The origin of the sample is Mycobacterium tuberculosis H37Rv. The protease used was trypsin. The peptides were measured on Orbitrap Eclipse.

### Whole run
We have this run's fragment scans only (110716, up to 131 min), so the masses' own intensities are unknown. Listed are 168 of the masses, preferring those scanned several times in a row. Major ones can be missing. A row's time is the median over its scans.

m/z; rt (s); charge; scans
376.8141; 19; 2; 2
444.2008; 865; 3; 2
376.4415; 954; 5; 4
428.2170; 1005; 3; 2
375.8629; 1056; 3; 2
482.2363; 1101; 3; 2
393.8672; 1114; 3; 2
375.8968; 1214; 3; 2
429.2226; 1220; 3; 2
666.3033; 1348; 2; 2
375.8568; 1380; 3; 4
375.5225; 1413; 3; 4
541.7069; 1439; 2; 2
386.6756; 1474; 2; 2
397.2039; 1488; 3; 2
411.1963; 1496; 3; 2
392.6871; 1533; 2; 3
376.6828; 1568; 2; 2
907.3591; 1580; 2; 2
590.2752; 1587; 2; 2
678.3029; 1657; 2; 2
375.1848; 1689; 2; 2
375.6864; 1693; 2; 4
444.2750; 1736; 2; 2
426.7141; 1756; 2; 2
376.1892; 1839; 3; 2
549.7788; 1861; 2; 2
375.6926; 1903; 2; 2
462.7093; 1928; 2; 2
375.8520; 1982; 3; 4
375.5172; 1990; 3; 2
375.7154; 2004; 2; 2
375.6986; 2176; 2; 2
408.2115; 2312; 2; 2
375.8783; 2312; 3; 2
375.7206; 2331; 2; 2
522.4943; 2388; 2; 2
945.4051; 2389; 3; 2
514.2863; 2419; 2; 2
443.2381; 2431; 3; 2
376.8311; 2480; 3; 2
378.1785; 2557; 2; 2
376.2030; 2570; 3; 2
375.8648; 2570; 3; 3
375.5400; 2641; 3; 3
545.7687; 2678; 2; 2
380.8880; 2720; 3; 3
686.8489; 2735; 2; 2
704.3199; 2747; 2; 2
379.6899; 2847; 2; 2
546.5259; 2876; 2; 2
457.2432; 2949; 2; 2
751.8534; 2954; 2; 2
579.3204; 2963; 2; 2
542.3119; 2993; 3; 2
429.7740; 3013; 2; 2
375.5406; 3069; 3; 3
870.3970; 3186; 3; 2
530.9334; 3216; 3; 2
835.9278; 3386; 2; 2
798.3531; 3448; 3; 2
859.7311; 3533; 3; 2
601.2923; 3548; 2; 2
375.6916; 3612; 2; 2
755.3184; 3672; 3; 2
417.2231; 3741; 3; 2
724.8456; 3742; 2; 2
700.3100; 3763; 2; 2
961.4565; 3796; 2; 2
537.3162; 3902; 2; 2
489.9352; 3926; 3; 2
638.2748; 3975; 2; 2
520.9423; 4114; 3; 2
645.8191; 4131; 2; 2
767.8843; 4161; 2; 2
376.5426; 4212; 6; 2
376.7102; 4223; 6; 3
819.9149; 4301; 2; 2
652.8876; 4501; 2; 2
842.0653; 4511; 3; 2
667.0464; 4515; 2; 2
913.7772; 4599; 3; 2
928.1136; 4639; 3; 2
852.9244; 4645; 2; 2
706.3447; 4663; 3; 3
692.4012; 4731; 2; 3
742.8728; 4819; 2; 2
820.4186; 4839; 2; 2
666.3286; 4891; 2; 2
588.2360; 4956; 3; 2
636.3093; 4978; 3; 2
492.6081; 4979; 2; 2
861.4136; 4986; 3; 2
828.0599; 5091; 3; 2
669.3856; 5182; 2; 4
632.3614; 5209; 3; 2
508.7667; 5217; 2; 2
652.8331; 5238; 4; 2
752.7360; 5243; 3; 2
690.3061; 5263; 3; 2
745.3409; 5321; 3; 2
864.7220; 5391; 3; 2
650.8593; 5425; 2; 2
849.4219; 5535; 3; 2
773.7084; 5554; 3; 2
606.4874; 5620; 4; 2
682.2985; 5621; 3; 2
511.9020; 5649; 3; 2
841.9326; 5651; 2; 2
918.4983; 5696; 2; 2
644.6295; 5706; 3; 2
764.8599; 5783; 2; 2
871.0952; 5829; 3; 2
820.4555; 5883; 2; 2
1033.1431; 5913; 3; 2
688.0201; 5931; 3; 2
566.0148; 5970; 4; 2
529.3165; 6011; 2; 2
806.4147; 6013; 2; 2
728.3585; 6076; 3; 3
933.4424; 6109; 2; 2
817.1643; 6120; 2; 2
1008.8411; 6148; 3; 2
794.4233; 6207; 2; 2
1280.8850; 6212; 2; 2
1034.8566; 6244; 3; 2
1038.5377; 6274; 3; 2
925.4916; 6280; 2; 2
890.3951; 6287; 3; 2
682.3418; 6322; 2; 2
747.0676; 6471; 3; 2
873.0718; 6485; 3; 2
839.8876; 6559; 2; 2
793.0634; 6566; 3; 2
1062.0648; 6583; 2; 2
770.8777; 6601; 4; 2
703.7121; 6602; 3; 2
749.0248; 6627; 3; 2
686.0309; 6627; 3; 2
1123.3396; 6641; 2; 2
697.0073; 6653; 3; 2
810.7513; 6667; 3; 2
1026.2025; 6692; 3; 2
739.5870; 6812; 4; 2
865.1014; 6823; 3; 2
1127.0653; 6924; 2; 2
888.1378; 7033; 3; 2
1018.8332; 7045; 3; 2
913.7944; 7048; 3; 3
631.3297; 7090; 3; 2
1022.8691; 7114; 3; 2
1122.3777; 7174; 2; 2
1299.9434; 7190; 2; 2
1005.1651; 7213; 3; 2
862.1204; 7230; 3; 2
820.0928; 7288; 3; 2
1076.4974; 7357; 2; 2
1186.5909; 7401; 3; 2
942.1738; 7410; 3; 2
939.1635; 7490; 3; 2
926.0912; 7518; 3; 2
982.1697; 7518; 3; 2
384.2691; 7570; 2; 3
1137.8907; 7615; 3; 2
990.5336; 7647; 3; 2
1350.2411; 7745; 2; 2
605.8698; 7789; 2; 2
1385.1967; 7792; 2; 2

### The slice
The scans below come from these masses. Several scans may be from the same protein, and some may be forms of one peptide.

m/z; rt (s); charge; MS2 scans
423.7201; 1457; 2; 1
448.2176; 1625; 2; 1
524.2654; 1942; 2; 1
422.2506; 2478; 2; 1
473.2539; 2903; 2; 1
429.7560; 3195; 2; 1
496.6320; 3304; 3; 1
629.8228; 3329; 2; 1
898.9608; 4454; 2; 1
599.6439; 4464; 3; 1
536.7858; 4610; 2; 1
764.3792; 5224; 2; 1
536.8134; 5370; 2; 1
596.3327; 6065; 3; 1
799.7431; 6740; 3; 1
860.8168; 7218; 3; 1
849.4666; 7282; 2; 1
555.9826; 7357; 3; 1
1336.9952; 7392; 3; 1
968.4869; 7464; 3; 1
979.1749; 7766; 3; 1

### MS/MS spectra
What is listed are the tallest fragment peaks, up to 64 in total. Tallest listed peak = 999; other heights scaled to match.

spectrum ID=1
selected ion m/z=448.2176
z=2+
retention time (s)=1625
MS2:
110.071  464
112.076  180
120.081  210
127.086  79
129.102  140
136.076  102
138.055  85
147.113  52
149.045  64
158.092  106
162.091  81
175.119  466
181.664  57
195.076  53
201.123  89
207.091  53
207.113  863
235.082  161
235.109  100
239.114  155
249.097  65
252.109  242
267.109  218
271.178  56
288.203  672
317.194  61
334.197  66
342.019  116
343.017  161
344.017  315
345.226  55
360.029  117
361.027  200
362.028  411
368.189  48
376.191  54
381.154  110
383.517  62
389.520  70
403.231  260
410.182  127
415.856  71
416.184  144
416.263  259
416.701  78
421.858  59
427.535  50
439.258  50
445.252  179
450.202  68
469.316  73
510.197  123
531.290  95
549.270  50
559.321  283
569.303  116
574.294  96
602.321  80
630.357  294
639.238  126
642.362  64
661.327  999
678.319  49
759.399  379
Ions assigned:
y1	175.119
y3	317.194
y4	445.252
y5	574.294
y6	661.327
b2	235.109
y1-NH3	158.092
a2	207.113
Imm-F	120.081
Likeliest peptide: SFSEQAAR
Confidence in the match: 99%
Protein: 2'-acyl-2-O-sulfo-trehalose (hydroxy)phthioceranyltransferase PapA1 (papA1, P9WIK9)
Probably mixed in: HEVDAGLR, charge 2, m/z 448.73; its peaks: b2 267.109, y2 288.203, y3 345.226, y4 416.263, y5 531.290, y6 630.357, y7 759.399

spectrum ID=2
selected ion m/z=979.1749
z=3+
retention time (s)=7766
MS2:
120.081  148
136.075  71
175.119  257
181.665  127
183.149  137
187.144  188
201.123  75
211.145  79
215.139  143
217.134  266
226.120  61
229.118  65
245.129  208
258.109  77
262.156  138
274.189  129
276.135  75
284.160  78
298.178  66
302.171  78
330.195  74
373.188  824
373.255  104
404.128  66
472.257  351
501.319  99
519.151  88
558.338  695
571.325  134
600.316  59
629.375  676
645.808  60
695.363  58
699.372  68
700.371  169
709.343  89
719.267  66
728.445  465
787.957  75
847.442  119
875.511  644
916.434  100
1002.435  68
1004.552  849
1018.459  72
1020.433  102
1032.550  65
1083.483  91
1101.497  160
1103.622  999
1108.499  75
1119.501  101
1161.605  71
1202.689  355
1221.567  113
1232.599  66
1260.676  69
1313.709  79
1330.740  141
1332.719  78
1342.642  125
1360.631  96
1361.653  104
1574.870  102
Ions assigned:
y1	175.119
y2	274.189
y3	373.255
y4	501.319
y5	558.338
y6	629.375
y7	728.445
y8	875.511
y9	1004.552
y10	1103.622
y11	1202.689
y12	1330.740
y14	1574.870
b2	215.139
b3	302.171
b9	1020.433
b10	1119.501
b13	1360.631
y12-NH3	1313.709
b3-H2O	284.160
b10-H2O	1101.497
b13-H2O	1342.642
a2	187.144
internal-IS	201.123
internal-PF-CO	217.134
internal-GAP	226.120
internal-VE	229.118
internal-PF	245.129
internal-FQ	276.135
internal-PFQ	373.188
internal-PFQV	472.257
internal-C[Carbamidomethyl]QDD	519.151
internal-PFQVV	571.325
internal-PFQVVE	700.371
Imm-F	120.081
Likeliest peptide: TISLC[Carbamidomethyl]QDDSVLGAPFQVVEFVAGQVVR as its M+1 isotope
Confidence in the match: 99%
Protein: Possible acyl-CoA dehydrogenase FadE36 (fadE36, O69727)

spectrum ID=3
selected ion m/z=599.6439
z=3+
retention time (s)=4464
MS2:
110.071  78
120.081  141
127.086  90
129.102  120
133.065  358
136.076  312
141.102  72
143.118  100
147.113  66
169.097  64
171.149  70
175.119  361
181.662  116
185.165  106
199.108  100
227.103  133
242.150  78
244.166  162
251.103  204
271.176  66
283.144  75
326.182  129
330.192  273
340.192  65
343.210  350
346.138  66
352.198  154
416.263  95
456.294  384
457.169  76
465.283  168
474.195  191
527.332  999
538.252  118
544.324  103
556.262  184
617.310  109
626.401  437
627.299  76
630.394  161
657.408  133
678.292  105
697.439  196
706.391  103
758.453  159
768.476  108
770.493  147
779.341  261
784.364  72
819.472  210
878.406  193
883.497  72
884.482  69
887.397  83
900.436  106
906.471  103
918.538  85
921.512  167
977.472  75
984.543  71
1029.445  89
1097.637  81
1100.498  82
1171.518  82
Ions assigned:
y1	175.119
y3	343.210
y4	456.294
y5	527.332
y6	626.401
y7	697.439
y8	768.476
y9	883.497
y10	984.543
y11	1097.637
b4	346.138
b5	474.195
b10	1029.445
b11	1100.498
b12	1171.518
y3-NH3	326.182
b5-NH3	457.169
internal-AAV	242.150
internal-PEITD	556.262
internal-PEITDA	627.299
Likeliest peptide: SSNGQPEITDAAVALPAR
Confidence in the match: 99%
Protein: 3'-phosphoadenosine 5'-phosphate phosphatase (cysQ, P9WKJ1)
Probably mixed in: LTHIPSGIVVTC[Carbamidomethyl]QNEK, charge 3, m/z 599.32; its peaks: y1 147.113, b3 352.198, b4 465.283, y5 678.292, b7 706.391, y6 779.341, b8 819.472, y7 878.406, b9 918.538, y8 977.472

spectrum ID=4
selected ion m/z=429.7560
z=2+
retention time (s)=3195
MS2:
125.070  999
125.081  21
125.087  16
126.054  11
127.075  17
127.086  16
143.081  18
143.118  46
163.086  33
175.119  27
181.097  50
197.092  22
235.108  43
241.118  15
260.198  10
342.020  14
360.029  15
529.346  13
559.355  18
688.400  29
Ions assigned:
y1	175.119
y5	559.355
y6	688.400
a2	143.118
Likeliest peptide: GIEATVIR
Confidence in the match: 90%
Protein: ATP phosphoribosyltransferase (hisG, P9WMN1)

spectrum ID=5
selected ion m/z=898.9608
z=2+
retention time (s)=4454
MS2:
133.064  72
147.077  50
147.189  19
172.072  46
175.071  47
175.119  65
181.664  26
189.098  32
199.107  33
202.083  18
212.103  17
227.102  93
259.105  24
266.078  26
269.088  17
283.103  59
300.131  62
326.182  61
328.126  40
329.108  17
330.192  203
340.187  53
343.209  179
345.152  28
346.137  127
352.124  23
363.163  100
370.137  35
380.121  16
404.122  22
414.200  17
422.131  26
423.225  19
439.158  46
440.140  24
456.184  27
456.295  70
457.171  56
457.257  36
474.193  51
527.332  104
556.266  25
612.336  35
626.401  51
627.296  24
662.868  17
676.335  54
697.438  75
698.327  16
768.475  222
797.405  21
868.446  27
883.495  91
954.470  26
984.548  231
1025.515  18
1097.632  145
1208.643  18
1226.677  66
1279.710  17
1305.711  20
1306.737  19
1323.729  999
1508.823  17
Same neutral mass as scan 3, at another charge and at about the same time. Shared peaks include that scan's y4, y5, y6, y7, y8, y9, y10 and y11.
Ions assigned:
y1	175.119
y3	343.209
y4	456.295
y5	527.332
y6	626.401
y7	697.438
y8	768.475
y9	883.495
y10	984.548
y11	1097.632
y12	1226.677
y13	1323.729
y15	1508.823
b2	175.071
b4	346.137
b5	474.193
y3-NH3	326.182
y13-H2O	1305.711
b4-H2O	328.126
b4-NH3	329.108
b5-H2O	456.184
b5-NH3	457.171
a2	147.077
internal-NG	172.072
internal-PE-CO	199.107
internal-SN	202.083
internal-PE	227.102
internal-SNG	259.105
internal-NGQ	300.131
internal-PEI	340.187
internal-PEITD	556.266
internal-PEITDA	627.296
Likeliest peptide: SSNGQPEITDAAVALPAR
Confidence in the match: 99%
Protein: 3'-phosphoadenosine 5'-phosphate phosphatase (cysQ, P9WKJ1)

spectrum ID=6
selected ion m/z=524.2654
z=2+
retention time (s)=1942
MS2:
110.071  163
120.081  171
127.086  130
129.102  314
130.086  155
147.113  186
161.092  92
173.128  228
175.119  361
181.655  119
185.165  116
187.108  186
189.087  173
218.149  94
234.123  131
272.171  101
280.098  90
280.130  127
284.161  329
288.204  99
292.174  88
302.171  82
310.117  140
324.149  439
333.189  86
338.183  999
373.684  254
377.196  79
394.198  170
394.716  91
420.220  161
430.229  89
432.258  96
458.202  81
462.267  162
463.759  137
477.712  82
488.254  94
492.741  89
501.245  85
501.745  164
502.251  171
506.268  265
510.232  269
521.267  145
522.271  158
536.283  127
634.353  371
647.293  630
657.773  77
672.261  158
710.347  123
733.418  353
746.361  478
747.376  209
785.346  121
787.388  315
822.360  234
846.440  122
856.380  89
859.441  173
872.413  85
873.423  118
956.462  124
Ions assigned:
y1	175.119
y2	338.183
y4	510.232
y5	647.293
y5 2+	324.149
y6	746.361
y6 2+	373.684
y7	859.441
y7 2+	430.229
b2	189.087
b3	302.171
b7	710.347
b8	873.423
b3-H2O	284.161
a2	161.092
internal-HGD	310.117
Imm-H	110.071
Likeliest peptide: TSIVHGDYR
Confidence in the match: 99%
Protein: Possible acyl-CoA dehydrogenase FadE36 (fadE36, O69727)

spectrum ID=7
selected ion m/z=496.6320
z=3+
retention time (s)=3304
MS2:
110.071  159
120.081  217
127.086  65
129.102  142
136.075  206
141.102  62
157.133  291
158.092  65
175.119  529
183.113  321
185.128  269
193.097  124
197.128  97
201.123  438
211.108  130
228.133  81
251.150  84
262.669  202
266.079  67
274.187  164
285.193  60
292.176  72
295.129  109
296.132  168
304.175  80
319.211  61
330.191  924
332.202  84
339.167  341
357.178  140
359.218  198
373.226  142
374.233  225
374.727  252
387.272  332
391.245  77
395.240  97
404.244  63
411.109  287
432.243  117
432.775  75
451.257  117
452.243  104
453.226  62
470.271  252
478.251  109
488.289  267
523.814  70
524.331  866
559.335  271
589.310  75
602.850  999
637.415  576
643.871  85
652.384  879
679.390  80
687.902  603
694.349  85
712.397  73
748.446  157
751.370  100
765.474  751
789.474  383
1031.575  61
Ions assigned:
y1	175.119
y4	524.331
y4 2+	262.669
y7	789.474
y7 2+	395.240
y9 2+	523.814
y10 2+	559.335
y11 2+	602.850
y12 2+	652.384
y13 2+	687.902
b2	185.128
y1-NH3	158.092
y12-NH3 2+	643.871
y13-NH3 2+	679.390
a2	157.133
Imm-H	110.071
Likeliest peptide: IAVSATRPPAVLHR
Confidence in the match: 99%
Protein: 3'-phosphoadenosine 5'-phosphate phosphatase (cysQ, P9WKJ1)
Probably mixed in: EVQIHLVR, charge 2, m/z 497.30; its peaks: y2 274.187, b3 357.178, y3 387.272, y5 637.415, y6 765.474

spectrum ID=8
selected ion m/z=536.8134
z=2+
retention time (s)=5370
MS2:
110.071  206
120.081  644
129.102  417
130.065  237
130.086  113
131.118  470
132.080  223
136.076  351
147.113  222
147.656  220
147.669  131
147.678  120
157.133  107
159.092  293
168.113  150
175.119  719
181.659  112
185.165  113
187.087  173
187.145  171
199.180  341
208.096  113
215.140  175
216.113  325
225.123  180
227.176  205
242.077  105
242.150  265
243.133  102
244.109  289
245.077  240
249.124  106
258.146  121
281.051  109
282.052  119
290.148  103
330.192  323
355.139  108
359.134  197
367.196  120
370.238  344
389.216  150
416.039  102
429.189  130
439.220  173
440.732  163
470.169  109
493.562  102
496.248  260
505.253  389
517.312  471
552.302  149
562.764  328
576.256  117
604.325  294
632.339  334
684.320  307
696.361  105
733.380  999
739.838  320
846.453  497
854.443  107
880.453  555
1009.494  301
Ions assigned:
y1	175.119
y4	505.253
y5	604.325
y7	846.453
b2	227.176
a2	199.180
Likeliest peptide: LLLEVVC[Carbamidomethyl]AR
Confidence in the match: 99%
Protein: DNA polymerase III subunit gamma/tau (dnaX, P9WNT9)
Probably mixed in: LQGWDEFTDKVDR, charge 3, m/z 536.93; its peaks: b2 242.150, y2 290.148, y3 389.216, y4 517.312, y5 632.339, y7 880.453, y8 1009.494

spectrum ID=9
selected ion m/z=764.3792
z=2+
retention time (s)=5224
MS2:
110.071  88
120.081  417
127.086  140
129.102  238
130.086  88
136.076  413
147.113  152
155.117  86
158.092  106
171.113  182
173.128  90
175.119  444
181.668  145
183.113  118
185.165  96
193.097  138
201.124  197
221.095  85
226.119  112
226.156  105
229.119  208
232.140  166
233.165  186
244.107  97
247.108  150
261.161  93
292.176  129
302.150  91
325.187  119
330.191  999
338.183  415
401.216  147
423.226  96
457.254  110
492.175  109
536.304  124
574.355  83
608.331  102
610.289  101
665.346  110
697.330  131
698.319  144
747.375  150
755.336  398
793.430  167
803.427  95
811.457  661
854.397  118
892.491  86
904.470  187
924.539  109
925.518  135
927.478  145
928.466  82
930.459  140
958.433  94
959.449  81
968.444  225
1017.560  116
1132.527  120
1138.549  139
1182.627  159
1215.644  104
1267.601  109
Ions assigned:
y1	175.119
y2	232.140
y6	698.319
y7	755.336
y8	854.397
y9	968.444
y11	1138.549
y12	1267.601
b2	261.161
y1-NH3	158.092
a2	233.165
Imm-F	120.081
Imm-Y	136.076
Likeliest peptide: LFEGLNVGTYSDGR
Confidence in the match: 99%
Protein: 2'-acyl-2-O-sulfo-trehalose (hydroxy)phthioceranyltransferase PapA1 (papA1, P9WIK9)

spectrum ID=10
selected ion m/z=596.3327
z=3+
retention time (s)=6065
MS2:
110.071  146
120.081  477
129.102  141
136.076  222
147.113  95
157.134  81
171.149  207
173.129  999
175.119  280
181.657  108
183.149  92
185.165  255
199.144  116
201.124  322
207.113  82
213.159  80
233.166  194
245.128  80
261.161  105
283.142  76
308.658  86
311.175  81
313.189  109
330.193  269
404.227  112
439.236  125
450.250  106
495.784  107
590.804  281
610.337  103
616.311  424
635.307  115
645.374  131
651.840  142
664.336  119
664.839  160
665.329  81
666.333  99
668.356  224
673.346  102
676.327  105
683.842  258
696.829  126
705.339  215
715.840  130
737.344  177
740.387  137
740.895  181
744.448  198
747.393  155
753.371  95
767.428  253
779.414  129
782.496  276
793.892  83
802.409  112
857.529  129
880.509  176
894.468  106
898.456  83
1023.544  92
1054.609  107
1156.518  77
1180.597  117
Ions assigned:
y1	175.119
y4	404.227
y6	616.311
y6 2+	308.658
y8	802.409
b5	645.374
b6	744.448
b7	857.529
y2-NH3	245.128
b9-H2O	1054.609
Imm-F	120.081
Likeliest peptide: FRDLIVLQSVPDAASR
Confidence in the match: 90%
Protein: DNA polymerase III subunit gamma/tau (dnaX, P9WNT9)

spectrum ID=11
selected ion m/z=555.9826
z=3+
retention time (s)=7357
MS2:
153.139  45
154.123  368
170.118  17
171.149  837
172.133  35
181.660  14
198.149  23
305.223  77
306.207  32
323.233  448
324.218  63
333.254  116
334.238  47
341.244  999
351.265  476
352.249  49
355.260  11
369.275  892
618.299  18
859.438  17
Ions assigned:
y5	618.299
y8	859.438
Likeliest peptide: AEVAPILLGAIADAWR
Confidence in the match: 60%
Protein: 3'-phosphoadenosine 5'-phosphate phosphatase (cysQ, P9WKJ1), if the peptide is right

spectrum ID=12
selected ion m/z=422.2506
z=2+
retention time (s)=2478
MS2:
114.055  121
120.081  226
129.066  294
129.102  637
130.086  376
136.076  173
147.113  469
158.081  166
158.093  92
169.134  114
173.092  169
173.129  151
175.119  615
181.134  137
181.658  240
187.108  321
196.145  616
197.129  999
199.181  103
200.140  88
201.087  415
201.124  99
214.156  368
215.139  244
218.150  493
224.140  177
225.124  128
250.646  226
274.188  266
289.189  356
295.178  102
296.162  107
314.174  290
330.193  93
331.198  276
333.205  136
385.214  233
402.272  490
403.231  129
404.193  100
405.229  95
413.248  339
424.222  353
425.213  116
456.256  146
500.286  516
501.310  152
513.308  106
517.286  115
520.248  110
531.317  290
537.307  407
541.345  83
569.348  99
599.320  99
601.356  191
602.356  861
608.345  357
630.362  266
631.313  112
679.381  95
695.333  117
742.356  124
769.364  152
Ions assigned:
y1	147.113
y2	218.150
y3	289.189
y4	402.272
y5	531.317
y6	602.356
y1-H2O	129.102
y1-NH3	130.086
y2-H2O	200.140
y2-NH3	201.124
y5-H2O	513.308
b2-H2O	224.140
b2-NH3	225.124
b3-H2O	295.178
b3-NH3	296.162
b4-H2O	424.222
b5-H2O	537.307
b6-H2O	608.345
b7-H2O	679.381
a2	214.156
precursor-H2O 2+	413.248
internal-IAE	314.174
Likeliest peptide: QIAELAAK
Confidence in the match: 99%
Protein: NADPH-dependent FMN reductase-like domain-containing protein (Rv3054c, P95105)

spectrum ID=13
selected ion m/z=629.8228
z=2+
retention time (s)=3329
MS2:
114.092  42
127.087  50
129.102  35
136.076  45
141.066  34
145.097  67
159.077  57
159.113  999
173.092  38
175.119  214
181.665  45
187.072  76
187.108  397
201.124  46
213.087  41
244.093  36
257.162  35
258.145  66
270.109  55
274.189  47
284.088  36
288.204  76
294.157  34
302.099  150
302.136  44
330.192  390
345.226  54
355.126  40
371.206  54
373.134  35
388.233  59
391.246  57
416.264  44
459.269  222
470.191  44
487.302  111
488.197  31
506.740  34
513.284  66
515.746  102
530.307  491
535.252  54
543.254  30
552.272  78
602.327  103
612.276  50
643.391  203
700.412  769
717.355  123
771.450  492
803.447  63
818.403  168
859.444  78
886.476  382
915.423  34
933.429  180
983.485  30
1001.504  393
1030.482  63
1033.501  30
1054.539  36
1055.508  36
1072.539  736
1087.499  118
Ions assigned:
y1	175.119
y2	274.189
y3	388.233
y4	459.269
y5	530.307
y6	643.391
y7	700.412
y8	771.450
y9	886.476
y10	1001.504
y11	1072.539
b2	187.108
b3	258.145
b5	488.197
y2-NH3	257.162
y3-NH3	371.206
y5-NH3	513.284
y10-H2O	983.485
y11-H2O	1054.539
y11-NH3	1055.508
b5-H2O	470.191
a2	159.113
internal-AD-CO	159.077
internal-AD	187.072
internal-DAG	244.093
internal-ADD	302.099
internal-ADDA	373.134
Likeliest peptide: SVADDAGLAANVR
Confidence in the match: 99%
Protein: NADPH-dependent FMN reductase-like domain-containing protein (Rv3054c, P95105)

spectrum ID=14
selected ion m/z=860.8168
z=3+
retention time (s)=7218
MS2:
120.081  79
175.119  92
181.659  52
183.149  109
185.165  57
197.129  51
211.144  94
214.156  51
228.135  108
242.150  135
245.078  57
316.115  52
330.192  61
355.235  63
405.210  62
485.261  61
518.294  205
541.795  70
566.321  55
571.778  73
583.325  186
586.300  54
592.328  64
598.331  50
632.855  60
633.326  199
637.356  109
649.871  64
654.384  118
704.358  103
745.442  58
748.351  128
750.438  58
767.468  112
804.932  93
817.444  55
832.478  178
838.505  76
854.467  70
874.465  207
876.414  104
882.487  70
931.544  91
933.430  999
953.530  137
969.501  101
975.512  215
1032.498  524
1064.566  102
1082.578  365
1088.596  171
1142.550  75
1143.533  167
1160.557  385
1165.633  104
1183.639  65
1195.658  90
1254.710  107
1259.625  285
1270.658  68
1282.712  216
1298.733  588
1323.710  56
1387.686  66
Ions assigned:
y1	175.119
y4	518.294
y5	633.326
y6	704.358
y7	817.444
y8	874.465
y9	975.512
y10	1088.596
y12	1298.733
y12 2+	649.871
b2	228.135
b8	882.487
b9	969.501
b9 2+	485.261
b11	1183.639
b11 2+	592.328
b12	1282.712
b11-H2O	1165.633
b11-H2O 2+	583.325
b12-H2O 2+	632.855
a12	1254.710
internal-PI-CO	183.149
internal-VP	197.129
internal-PI	211.144
Likeliest peptide: INRPSSLNSLTVPILTGIADTLER
Confidence in the match: 99%
Protein: Probable enoyl-CoA hydratase EchA11 (Enoyl hydrase) (Unsaturated acyl-CoA hydratase) (Crotonase) (echA11, O06541)
Probably mixed in: QLLLDALADELQVQVGQDDLTER, charge 3, m/z 861.45; its peaks: b2 242.150, b3 355.235, y3 405.210, b6 654.384, y6 748.351, b7 767.468, b8 838.505, y8 933.430, b9 953.530, y9 1032.498, b10 1082.578, y10 1160.557, b11 1195.658, y11 1259.625, b12 1323.710, y12 1387.686

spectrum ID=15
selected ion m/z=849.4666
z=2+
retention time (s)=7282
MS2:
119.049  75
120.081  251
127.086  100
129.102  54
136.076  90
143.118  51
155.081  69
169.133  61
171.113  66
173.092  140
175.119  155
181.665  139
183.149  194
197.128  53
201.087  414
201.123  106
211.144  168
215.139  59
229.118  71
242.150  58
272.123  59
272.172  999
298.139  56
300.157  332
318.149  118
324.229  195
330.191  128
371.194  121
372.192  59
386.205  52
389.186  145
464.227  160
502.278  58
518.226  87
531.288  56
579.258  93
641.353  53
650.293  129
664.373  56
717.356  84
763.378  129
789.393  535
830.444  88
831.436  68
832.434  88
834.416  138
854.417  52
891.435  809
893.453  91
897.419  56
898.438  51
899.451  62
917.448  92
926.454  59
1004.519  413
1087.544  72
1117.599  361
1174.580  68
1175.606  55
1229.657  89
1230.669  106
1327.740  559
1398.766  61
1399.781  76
Ions assigned:
y1	175.119
y3	464.227
y4	579.258
y5	650.293
y6	763.378
y7	834.416
y8	891.435
y9	1004.519
y10	1117.599
y11	1230.669
y12	1327.740
y12 2+	664.373
y13	1398.766
b2	201.087
b3	300.157
b4	371.194
a2	173.092
internal-VA-CO	143.118
internal-VA	171.113
internal-PI-CO	183.149
internal-EV-CO	201.123
internal-PI	211.144
internal-EV	229.118
internal-LGA	242.150
internal-PIL	324.229
y13 13C	1399.781
Likeliest peptide: AEVAPILLGAIADAW[Dioxidation]R
Confidence in the match: 90%
Protein: 3'-phosphoadenosine 5'-phosphate phosphatase (cysQ, P9WKJ1)

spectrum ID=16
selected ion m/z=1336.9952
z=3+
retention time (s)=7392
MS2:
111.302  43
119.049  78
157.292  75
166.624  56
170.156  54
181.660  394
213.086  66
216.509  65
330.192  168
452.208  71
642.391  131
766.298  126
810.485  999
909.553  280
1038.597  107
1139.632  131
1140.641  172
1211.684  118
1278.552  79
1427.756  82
Ions assigned:
y6	642.391
y8	810.485
y9	909.553
y10	1038.597
internal-PD	213.086
Likeliest peptide: VAPDGVTVTMFEGLGDLPFYNEDIDTATEVPAPVSALR as its M+2 isotope
Confidence in the match: 60%
Protein: NADPH-dependent FMN reductase-like domain-containing protein (Rv3054c, P95105), if the peptide is right

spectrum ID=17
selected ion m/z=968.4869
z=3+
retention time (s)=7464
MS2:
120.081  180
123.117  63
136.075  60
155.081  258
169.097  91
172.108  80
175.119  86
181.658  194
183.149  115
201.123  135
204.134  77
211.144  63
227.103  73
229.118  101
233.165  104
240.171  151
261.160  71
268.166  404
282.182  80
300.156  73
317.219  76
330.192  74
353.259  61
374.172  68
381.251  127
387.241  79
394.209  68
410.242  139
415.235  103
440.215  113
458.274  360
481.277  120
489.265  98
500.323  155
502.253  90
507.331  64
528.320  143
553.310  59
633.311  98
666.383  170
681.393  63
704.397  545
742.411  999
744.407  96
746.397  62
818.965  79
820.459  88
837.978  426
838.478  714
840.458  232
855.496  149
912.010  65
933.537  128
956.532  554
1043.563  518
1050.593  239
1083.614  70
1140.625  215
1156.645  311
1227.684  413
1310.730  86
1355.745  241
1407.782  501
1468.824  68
Ions assigned:
y1	175.119
y4	458.274
y8	840.458
y10	1050.593
b5	633.311
y3-H2O 2+	172.108
Imm-F	120.081
Likeliest peptide: AWIDFAEINNGTFPEFPLPLGDPSVR as its M+1 isotope
Confidence in the match: 55%
Protein: 2'-acyl-2-O-sulfo-trehalose (hydroxy)phthioceranyltransferase PapA1 (papA1, P9WIK9), if the peptide is right

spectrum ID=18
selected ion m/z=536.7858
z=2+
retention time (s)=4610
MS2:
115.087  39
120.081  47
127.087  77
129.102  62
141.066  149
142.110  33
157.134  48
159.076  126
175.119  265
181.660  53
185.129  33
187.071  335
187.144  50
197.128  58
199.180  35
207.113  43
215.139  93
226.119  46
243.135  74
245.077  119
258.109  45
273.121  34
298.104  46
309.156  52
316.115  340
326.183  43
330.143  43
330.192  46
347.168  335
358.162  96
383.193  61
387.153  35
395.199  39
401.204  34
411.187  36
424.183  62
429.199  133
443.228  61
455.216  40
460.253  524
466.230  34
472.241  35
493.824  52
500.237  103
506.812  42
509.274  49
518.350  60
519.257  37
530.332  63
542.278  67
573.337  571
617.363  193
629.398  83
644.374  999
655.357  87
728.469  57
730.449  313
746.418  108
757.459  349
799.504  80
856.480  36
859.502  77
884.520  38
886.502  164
Ions assigned:
y1	175.119
y3	347.168
y4	460.253
y5	573.337
y6	644.374
y7	757.459
y8	886.502
b2	187.071
b3	316.115
b4	429.199
b5	500.237
y2-NH3	273.121
y3-NH3	330.143
y4-NH3	443.228
b3-H2O	298.104
b4-H2O	411.187
a2	159.076
a4	401.204
a5	472.241
internal-LA-CO	157.134
internal-LA	185.129
internal-EL-CO	215.139
internal-EL	243.135
internal-DE	245.077
internal-DEL	358.162
Likeliest peptide: ADELAILGDR
Confidence in the match: 50%
Alternatives: ADELALLGDR, 50%
Protein: Uncharacterized protein Rv3788 (Rv3788, P9WKW7)
Probably mixed in: SGQAVVELLR, charge 2, m/z 536.31; its peaks: y4 530.332, y5 629.398, y6 728.469, y7 799.504

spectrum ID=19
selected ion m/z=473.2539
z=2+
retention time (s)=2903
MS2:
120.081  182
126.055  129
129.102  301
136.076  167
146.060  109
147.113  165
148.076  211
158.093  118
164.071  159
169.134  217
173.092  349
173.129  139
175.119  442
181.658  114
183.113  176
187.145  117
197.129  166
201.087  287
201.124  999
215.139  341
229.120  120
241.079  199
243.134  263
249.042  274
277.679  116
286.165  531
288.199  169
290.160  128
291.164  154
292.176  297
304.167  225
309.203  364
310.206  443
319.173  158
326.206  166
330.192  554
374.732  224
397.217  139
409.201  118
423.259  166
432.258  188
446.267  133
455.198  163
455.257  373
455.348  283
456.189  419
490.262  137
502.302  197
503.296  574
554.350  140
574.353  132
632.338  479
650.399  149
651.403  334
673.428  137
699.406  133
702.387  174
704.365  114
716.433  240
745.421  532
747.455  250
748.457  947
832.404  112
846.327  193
Ions assigned:
y1	175.119
y3	319.173
y4	432.258
y5	503.296
y6	632.338
y7	745.421
b2	201.087
y1-NH3	158.093
a2	173.092
Likeliest peptide: AELEALGSR
Confidence in the match: 99%
Protein: Possible acyl-CoA dehydrogenase FadE36 (fadE36, O69727)

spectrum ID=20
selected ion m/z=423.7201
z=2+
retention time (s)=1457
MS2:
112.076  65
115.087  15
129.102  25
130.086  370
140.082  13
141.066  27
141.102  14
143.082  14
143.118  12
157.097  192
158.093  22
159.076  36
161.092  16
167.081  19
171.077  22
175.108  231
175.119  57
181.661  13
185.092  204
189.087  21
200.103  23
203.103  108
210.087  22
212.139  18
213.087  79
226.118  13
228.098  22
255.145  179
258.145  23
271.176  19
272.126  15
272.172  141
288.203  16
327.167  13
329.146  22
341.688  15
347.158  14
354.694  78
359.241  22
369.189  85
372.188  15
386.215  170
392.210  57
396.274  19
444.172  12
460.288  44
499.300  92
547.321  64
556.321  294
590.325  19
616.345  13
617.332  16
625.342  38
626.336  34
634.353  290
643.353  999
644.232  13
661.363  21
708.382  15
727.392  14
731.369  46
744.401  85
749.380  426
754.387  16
Ions assigned:
y1	175.119
y2	288.203
y3	359.241
y4	460.288
y5	547.321
y6	634.353
y7	749.380
b2	213.087
y1-NH3	158.093
y2-NH3	271.176
y6-H2O	616.345
y6-NH3	617.332
y7-H2O	731.369
a2	185.092
a3	272.126
internal-SSTA	347.158
Likeliest peptide: PDSSTALR
Confidence in the match: 99%
Protein: Uncharacterized response regulatory protein Rv3143 (Rv3143, P9WGL7)

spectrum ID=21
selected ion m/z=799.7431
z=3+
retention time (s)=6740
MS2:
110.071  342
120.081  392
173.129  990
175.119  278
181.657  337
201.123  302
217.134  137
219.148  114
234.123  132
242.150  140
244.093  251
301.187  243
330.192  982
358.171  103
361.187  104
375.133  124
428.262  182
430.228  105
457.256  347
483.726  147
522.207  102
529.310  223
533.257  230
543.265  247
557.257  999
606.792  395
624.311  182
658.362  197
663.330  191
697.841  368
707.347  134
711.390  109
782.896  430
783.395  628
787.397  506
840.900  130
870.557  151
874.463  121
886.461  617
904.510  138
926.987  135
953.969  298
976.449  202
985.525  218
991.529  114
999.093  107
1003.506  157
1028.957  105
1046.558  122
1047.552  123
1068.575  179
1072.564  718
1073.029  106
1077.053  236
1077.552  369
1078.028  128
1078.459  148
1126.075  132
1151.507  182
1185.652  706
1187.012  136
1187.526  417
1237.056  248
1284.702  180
Ions assigned:
y1	175.119
y4	428.262
y5	529.310
y6	658.362
y7	787.397
y8	886.461
y9	985.525
y10	1072.564
y11	1185.652
y12	1284.702
y13 2+	711.390
y20 2+	1077.053
b9	976.449
b10 2+	557.257
b11 2+	606.792
b12 2+	663.330
b13-H2O 2+	697.841
a2	217.134
internal-VT-CO	173.129
internal-VT	201.123
Imm-H	110.071
Imm-F	120.081
y20 2+ 13C	1077.552
Likeliest peptide: FPDGEVVTMHVISVVEETPVGR
Confidence in the match: 99%
Protein: Uncharacterized protein Rv3788 (Rv3788, P9WKW7)

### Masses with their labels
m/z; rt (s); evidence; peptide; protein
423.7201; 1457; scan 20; PDSSTALR; Rv3143
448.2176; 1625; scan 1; SFSEQAAR; papA1
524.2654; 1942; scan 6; TSIVHGDYR; fadE36
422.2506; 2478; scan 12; QIAELAAK; NADPH-dependent FMN reductase-like domain-containing protein (P95105)
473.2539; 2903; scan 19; AELEALGSR; fadE36
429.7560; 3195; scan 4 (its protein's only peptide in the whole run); GIEATVIR; hisG (rests on one peptide)
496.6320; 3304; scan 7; IAVSATRPPAVLHR; cysQ
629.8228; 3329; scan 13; SVADDAGLAANVR; NADPH-dependent FMN reductase-like domain-containing protein (P95105)
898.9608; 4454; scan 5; SSNGQPEITDAAVALPAR; cysQ
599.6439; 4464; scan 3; SSNGQPEITDAAVALPAR; cysQ
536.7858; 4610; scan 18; ADELAILGDR (I or L uncertain); Rv3788
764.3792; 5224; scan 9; LFEGLNVGTYSDGR; papA1
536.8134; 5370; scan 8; LLLEVVC[Carbamidomethyl]AR; dnaX
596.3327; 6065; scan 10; FRDLIVLQSVPDAASR; dnaX
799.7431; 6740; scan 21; FPDGEVVTMHVISVVEETPVGR; Rv3788
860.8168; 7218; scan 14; INRPSSLNSLTVPILTGIADTLER; echA11
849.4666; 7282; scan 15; AEVAPILLGAIADAW[Dioxidation]R; cysQ
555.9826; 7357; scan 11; AEVAPILLGAIADAWR (uncertain); cysQ, if the peptide is right
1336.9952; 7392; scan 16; VAPDGVTVTMFEGLGDLPFYNEDIDTATEVPAPVSALR as its M+2 isotope (uncertain); NADPH-dependent FMN reductase-like domain-containing protein (P95105), if the peptide is right
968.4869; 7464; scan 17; AWIDFAEINNGTFPEFPLPLGDPSVR as its M+1 isotope (uncertain); papA1, if the peptide is right
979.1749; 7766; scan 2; TISLC[Carbamidomethyl]QDDSVLGAPFQVVEFVAGQVVR as its M+1 isotope; fadE36

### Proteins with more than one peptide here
- Scans 1 and 9: 2 peptides of 2'-acyl-2-O-sulfo-trehalose (hydroxy)phthioceranyltransferase PapA1 (papA1, P9WIK9). These scans cover residues 54-61 and 400-413 of its 511 residues. Scan 17 may belong here too.
- Scans 2, 6 and 19: 3 peptides of Possible acyl-CoA dehydrogenase FadE36 (fadE36, O69727). These scans cover residues 90-116, 119-127 and 206-214 of its 351 residues.
- Scans 3, 5, 7 and 15: 3 peptides of 3'-phosphoadenosine 5'-phosphate phosphatase (cysQ, P9WKJ1). These scans cover residues 117-134, 159-172 and 252-267 of its 267 residues. Scan 11 may belong here too.
- Scans 8 and 10: 2 peptides of DNA polymerase III subunit gamma/tau (dnaX, P9WNT9). These scans cover residues 289-304 and 351-359 of its 578 residues.
- Scans 12 and 13: 2 peptides of NADPH-dependent FMN reductase-like domain-containing protein (Rv3054c, P95105). These scans cover residues 25-32 and 161-173 of its 184 residues. Scan 16 may belong here too.
- Scans 18 and 21: 2 peptides of Uncharacterized protein Rv3788 (Rv3788, P9WKW7). These scans cover residues 56-65 and 96-117 of its 161 residues.